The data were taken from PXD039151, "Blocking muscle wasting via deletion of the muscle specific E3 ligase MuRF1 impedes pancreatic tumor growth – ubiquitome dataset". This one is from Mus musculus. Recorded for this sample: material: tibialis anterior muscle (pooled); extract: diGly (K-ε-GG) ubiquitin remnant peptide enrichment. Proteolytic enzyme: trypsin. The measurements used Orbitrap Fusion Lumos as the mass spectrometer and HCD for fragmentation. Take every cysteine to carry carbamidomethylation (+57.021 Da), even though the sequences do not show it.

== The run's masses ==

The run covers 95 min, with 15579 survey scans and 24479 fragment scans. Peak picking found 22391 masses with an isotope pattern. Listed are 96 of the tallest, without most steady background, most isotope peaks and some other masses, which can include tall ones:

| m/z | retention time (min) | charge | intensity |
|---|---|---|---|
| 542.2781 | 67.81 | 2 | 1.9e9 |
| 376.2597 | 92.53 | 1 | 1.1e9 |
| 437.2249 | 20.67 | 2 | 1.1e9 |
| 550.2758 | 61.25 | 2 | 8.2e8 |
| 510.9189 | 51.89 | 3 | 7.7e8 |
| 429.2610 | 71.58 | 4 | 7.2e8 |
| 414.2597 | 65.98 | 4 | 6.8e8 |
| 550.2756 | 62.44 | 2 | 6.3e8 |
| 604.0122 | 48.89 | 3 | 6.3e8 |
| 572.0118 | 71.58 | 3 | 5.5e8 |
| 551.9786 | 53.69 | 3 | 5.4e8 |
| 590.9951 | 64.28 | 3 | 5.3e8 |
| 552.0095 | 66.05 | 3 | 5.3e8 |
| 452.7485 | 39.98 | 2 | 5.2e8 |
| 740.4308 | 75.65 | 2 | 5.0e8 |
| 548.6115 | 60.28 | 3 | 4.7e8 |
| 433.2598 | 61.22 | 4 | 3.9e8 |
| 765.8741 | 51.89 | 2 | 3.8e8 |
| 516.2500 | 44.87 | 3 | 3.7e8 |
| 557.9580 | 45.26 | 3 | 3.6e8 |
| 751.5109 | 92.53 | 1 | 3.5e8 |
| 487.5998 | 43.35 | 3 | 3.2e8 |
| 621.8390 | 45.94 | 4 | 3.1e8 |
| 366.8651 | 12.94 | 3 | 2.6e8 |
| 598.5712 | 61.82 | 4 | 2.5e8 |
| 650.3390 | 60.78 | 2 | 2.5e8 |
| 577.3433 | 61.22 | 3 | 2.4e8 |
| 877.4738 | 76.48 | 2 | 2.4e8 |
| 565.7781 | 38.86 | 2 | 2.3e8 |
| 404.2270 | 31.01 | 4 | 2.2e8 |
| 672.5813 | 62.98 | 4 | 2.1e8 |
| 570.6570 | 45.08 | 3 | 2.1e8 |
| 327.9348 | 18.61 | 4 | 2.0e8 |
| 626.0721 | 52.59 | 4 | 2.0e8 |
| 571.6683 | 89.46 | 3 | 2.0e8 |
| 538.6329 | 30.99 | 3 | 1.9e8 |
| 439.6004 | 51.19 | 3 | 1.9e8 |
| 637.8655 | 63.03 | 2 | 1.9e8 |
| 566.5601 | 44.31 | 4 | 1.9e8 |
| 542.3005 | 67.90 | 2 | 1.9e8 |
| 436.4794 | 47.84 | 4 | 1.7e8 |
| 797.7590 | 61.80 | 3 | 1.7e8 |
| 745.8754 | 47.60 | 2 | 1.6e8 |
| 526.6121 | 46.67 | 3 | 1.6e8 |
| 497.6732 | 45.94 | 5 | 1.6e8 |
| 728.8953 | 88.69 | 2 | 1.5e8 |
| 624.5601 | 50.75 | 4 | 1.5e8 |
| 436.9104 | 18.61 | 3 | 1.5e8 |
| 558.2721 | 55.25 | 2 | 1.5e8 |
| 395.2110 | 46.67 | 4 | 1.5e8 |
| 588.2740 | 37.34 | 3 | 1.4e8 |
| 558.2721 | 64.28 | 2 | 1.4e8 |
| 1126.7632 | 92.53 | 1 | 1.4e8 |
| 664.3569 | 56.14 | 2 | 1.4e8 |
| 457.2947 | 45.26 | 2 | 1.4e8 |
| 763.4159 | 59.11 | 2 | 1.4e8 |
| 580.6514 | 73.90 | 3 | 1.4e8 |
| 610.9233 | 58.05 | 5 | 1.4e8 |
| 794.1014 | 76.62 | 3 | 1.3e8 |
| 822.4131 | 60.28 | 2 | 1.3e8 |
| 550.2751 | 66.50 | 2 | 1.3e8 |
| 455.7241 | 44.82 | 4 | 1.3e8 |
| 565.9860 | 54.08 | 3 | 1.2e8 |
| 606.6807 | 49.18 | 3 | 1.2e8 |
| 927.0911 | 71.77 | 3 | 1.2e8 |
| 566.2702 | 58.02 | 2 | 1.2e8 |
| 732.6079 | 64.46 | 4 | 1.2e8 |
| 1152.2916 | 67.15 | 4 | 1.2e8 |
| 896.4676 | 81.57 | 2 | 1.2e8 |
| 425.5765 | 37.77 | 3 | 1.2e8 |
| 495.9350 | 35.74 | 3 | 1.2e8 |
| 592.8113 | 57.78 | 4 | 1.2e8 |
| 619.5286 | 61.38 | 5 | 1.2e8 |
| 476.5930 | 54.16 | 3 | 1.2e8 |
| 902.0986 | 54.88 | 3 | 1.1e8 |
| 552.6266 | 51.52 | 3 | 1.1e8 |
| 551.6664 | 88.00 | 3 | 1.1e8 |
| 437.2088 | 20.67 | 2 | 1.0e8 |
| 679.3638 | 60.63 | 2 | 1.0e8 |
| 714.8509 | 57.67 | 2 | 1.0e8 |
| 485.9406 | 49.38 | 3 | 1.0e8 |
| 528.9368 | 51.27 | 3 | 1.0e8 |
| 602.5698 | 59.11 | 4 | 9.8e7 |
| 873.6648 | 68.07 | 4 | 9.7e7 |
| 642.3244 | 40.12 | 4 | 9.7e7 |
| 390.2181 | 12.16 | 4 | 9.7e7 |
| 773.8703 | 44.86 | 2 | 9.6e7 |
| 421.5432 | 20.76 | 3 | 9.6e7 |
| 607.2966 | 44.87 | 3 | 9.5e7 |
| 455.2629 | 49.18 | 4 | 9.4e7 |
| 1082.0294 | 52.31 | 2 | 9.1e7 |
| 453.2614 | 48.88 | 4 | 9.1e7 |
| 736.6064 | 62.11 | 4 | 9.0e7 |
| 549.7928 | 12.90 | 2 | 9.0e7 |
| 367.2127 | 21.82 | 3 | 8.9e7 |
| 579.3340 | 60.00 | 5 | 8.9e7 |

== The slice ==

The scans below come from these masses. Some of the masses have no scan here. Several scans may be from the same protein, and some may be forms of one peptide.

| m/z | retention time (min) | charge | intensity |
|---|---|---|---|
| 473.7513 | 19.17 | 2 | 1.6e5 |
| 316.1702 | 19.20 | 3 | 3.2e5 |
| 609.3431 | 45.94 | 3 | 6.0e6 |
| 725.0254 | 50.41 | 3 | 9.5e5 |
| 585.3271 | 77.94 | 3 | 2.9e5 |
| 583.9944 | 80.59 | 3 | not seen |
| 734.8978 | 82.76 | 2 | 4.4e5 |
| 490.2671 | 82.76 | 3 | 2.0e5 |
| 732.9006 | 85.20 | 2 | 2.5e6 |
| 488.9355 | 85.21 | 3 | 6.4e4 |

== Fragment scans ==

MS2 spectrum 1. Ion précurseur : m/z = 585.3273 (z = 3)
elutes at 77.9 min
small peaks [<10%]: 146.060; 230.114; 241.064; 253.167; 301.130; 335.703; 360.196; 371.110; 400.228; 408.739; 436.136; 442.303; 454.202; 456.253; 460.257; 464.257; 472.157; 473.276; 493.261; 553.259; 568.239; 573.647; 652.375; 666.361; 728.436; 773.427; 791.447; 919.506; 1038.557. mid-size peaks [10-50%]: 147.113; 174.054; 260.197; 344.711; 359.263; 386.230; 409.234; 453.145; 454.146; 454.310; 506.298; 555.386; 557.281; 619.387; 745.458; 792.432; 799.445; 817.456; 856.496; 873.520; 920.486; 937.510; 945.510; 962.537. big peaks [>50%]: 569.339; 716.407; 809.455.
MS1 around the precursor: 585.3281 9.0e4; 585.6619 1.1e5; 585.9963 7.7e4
Interpreted peaks:
y1: 147.113
y2: 260.197
y3: 359.263
y4: 506.298
y5: 619.387
y6: 809.455
y7: 937.510
y8: 1038.557
b4: 454.310
b5: 569.339
b6: 716.407
b7: 817.456
b7^2+: 409.234
b8: 945.510
y4-64: 442.303
y5-64: 555.386
y6-64: 745.458
y6-17: 792.432
y7-64: 873.520
y7-17: 920.486
b2-17: 253.167
b7-18: 799.445
b7-18^2+: 400.228
b8-18^2+: 464.257
internal TQ: 230.114
internal LM[+15.9949]V: 360.196
internal RALD: 456.253
internal LM[+15.9949]VL: 473.276
Peptide call: LRALDFTQW[+3.9949]LM[+15.9949]VLK
Posterior probability: 90%
Source protein: Sarcoplasmic/endoplasmic reticulum calcium ATPase 1 (Atp2a1, Q8R429)

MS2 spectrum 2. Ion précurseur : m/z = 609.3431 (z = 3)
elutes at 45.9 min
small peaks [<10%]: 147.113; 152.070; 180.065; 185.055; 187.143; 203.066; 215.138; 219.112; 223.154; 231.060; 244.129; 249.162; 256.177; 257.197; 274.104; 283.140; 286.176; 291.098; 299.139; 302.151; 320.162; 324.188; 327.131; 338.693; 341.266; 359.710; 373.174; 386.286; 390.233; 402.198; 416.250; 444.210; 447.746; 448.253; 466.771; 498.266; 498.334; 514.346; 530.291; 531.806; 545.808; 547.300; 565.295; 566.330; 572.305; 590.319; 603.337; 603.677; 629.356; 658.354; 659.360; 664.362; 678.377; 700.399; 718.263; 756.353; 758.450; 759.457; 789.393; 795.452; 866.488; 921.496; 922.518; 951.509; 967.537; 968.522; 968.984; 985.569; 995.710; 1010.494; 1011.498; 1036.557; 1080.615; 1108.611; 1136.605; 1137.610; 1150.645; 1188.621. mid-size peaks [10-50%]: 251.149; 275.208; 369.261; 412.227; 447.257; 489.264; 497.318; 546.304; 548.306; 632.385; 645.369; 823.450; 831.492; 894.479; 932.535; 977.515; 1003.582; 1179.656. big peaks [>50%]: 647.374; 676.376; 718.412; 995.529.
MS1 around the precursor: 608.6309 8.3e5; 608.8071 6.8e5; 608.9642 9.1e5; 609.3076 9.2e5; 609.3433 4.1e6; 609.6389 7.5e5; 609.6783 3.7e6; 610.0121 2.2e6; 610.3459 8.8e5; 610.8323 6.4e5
Interpreted peaks: -
Peptide call: unassigned

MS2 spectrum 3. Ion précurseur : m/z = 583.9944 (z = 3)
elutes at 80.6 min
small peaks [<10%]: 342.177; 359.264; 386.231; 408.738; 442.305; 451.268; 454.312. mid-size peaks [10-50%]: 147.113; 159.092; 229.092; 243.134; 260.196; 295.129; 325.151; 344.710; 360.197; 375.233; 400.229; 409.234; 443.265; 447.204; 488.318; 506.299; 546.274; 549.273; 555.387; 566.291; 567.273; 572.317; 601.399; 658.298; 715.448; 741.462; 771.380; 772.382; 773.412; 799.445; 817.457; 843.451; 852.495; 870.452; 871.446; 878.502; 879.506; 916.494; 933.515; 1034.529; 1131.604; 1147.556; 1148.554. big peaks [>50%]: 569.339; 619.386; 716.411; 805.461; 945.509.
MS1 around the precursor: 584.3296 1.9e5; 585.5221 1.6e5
Against scan 1, this peptide measures about 4.00 Da lighter. Recurring here: scan 1's b7, b7^2+, b8, y1, y2, y3, y4 and y5. Shifted by that mass: scan 1's y6 to 805.461, y7 to 933.515.
Interpreted peaks:
y1: 147.113
y2: 260.196
y3: 359.264
y4: 506.299
y5: 619.386
y6: 805.461
y7: 933.515
b4: 454.312
b5: 569.339
b6: 716.411
b7: 817.457
b7^2+: 409.234
b8: 945.509
b9: 1131.604
b9^2+: 566.291
y4-64: 442.305
y5-64: 555.387
y6-64: 741.462
y7-17: 916.494
b7-18: 799.445
b7-18^2+: 400.229
internal LM[+15.9949]V: 360.197
internal WLM[+15.9949]: 447.204
internal WLM[+15.9949]V: 546.274
Imm-W: 159.092
Peptide call: LRALDFTQWLM[+15.9949]VLK
Posterior probability: 99%
Source protein: Sarcoplasmic/endoplasmic reticulum calcium ATPase 1 (Atp2a1, Q8R429)

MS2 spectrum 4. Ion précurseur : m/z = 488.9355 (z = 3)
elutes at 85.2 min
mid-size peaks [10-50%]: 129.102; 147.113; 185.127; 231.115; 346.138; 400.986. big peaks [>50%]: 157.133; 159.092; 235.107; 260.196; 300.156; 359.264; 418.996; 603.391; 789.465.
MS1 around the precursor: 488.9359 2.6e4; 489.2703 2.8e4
Against scan 3, this peptide measures about 285.18 Da lighter. The peaks in common include scan 3's y1, y2 and y3.
Interpreted peaks:
y1: 147.113
y2: 260.196
y3: 359.264
y5: 603.391
y6: 789.465
b2: 185.127
b3: 300.156
y1-18: 129.102
a2: 157.133
internal MV: 231.115
Imm-W: 159.092
Peptide call: ALDFTQWLMVLK
Posterior probability: 99%
Source protein: Sarcoplasmic/endoplasmic reticulum calcium ATPase 1 (Atp2a1, Q8R429)

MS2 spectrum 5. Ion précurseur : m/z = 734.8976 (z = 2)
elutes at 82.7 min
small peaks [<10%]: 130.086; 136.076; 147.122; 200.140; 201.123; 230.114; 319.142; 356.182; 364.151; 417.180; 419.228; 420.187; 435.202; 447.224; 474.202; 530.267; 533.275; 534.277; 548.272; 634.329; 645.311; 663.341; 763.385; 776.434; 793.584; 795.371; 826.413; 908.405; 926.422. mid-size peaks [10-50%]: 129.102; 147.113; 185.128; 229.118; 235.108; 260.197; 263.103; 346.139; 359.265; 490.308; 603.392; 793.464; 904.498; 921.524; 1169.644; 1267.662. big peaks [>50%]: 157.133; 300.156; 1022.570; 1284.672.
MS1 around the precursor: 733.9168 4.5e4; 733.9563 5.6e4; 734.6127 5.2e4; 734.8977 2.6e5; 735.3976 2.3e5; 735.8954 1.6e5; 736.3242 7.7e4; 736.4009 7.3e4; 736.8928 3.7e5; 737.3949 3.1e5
Against scan 4, the neutral mass is about 4.00 Da heavier. The peaks in common include that scan's b2, b3, y1, y2, y3 and y5. Moved by the same mass: that scan's y6 to 793.464.
Interpreted peaks:
y1: 147.113
y2: 260.197
y3: 359.265
y4: 490.308
y5: 603.392
y6: 793.464
y7: 921.524
y8: 1022.570
y9: 1169.644
y10: 1284.672
b2: 185.128
b3: 300.156
b4: 447.224
b5: 548.272
y1-18: 129.102
y1-17: 130.086
y6-17: 776.434
y7-17: 904.498
y10-17^2+: 634.329
b5-18: 530.267
a2: 157.133
a4: 419.228
internal LD-28: 201.123
internal LD: 229.118
internal TQ: 230.114
internal DF-28: 235.108
internal DF: 263.103
internal QW[+3.9949]: 319.142
internal DFT-18: 346.139
internal DFT: 364.151
internal TQW[+3.9949]: 420.187
internal TQW[+3.9949]L: 533.275
internal W[+3.9949]LMV: 534.277
Peptide call: ALDFTQW[+3.9949]LMVLK
Posterior probability: 90%
Source protein: Sarcoplasmic/endoplasmic reticulum calcium ATPase 1 (Atp2a1, Q8R429)

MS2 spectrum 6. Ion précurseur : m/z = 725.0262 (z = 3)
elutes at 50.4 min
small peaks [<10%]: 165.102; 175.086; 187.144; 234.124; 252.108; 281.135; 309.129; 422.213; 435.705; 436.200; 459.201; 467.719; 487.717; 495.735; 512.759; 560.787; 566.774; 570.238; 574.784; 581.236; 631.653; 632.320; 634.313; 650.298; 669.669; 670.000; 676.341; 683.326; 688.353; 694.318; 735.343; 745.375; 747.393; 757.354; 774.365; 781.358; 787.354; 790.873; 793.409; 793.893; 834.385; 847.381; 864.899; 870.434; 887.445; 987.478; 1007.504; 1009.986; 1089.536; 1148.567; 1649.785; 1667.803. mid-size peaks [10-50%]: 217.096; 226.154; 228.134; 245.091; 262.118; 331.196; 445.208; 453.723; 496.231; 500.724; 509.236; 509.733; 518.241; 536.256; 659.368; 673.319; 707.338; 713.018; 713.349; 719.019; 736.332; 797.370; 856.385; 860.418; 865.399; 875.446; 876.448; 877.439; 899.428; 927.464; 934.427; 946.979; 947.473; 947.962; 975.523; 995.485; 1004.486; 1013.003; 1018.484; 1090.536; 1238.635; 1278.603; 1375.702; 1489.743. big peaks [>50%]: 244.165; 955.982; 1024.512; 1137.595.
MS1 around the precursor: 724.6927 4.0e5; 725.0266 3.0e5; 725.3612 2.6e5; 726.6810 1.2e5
Interpreted peaks:
y9: 1024.512
y9^2+: 512.759
y10: 1137.595
y11: 1238.635
y4-17^2+: 217.096
y10-17^2+: 560.787
y15-18: 1667.803
Peptide call: NCLVGENFTIKIADFGMSR picked at isotope +1
Posterior probability: 40%
Source protein: Epithelial discoidin domain-containing receptor 1 (Ddr1, Q03146), if the peptide is right

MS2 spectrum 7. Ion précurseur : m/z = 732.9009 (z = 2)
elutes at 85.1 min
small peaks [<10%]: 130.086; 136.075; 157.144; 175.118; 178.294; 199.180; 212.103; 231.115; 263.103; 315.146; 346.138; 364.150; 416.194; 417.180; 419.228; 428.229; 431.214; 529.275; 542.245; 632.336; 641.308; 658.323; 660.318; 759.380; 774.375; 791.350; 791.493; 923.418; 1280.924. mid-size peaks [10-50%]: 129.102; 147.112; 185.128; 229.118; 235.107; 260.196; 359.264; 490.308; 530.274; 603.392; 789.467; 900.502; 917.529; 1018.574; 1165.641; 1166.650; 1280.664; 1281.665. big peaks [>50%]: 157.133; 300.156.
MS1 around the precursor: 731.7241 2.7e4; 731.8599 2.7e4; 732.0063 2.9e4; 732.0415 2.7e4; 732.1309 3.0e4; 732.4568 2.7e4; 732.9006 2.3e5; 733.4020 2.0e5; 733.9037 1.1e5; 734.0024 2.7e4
The same neutral mass as scan 4, in a different charge state and at about the same time. Recurring here: scan 4's b2, b3, y1, y2, y3, y5 and y6.
Interpreted peaks:
y1: 147.112
y2: 260.196
y3: 359.264
y4: 490.308
y5: 603.392
y6: 789.467
y7: 917.529
y8: 1018.574
y9: 1165.641
y10: 1280.664
b2: 185.128
b3: 300.156
y1-18: 129.102
y1-17: 130.086
y7-17: 900.502
b6-18: 658.323
a2: 157.133
internal LD: 229.118
internal MV: 231.115
internal DF-28: 235.107
internal DF: 263.103
internal QW: 315.146
internal DFT-18: 346.138
internal DFT: 364.150
internal TQW: 416.194
internal QWL: 428.229
internal WLM: 431.214
internal TQWL: 529.275
internal WLMV: 530.274
y9 isotope: 1166.650
y10 isotope: 1281.665
Peptide call: ALDFTQWLMVLK
Posterior probability: 99%
Source protein: Sarcoplasmic/endoplasmic reticulum calcium ATPase 1 (Atp2a1, Q8R429)

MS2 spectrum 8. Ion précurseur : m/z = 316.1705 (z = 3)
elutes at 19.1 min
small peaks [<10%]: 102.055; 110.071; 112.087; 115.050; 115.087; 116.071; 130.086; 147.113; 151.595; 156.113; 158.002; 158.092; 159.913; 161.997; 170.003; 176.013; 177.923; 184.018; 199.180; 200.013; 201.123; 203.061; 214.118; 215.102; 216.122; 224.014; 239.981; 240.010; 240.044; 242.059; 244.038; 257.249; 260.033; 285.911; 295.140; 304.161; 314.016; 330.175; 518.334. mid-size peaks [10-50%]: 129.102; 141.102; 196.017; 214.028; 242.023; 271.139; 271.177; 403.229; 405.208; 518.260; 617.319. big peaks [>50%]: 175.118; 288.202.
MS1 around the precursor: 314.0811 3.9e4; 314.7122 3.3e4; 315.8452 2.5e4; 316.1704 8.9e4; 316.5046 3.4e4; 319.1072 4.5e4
Interpreted peaks:
y1: 175.118
y2: 288.202
y3: 403.229
y4: 518.260
y5: 617.319
b2: 330.175
y1-17: 158.092
y2-17: 271.177
internal VD: 215.102
Imm-R-17: 112.087
Peptide call: SK[+114.0429]VDDLR
Posterior probability: 99%
Source protein: 26S proteasome regulatory subunit 4 (Psmc1, P62192)

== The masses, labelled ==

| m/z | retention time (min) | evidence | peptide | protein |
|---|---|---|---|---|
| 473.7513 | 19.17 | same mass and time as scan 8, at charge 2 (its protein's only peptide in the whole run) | SK[+114.0429]VDDLR | Psmc1 (rests on one peptide) |
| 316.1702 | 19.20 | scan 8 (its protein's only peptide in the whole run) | SK[+114.0429]VDDLR | Psmc1 (rests on one peptide) |
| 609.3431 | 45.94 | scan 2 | unlabelled | - |
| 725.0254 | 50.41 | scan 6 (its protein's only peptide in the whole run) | NCLVGENFTIKIADFGMSR picked at isotope +1 (only a guess) | Ddr1, if the peptide is right (rests on one peptide) |
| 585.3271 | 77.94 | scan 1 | LRALDFTQW[+3.9949]LM[+15.9949]VLK | Atp2a1 |
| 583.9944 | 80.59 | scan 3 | LRALDFTQWLM[+15.9949]VLK | Atp2a1 |
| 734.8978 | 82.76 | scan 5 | ALDFTQW[+3.9949]LMVLK | Atp2a1 |
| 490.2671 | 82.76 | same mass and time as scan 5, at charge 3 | ALDFTQW[+3.9949]LMVLK | Atp2a1 |
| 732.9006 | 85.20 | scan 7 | ALDFTQWLMVLK | Atp2a1 |
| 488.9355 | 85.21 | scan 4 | ALDFTQWLMVLK | Atp2a1 |

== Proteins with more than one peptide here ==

- Scans 1, 3, 4, 5 and 7: 2 peptides of Sarcoplasmic/endoplasmic reticulum calcium ATPase 1 (Atp2a1, Q8R429). These scans cover residues 959-972 of its 994 residues.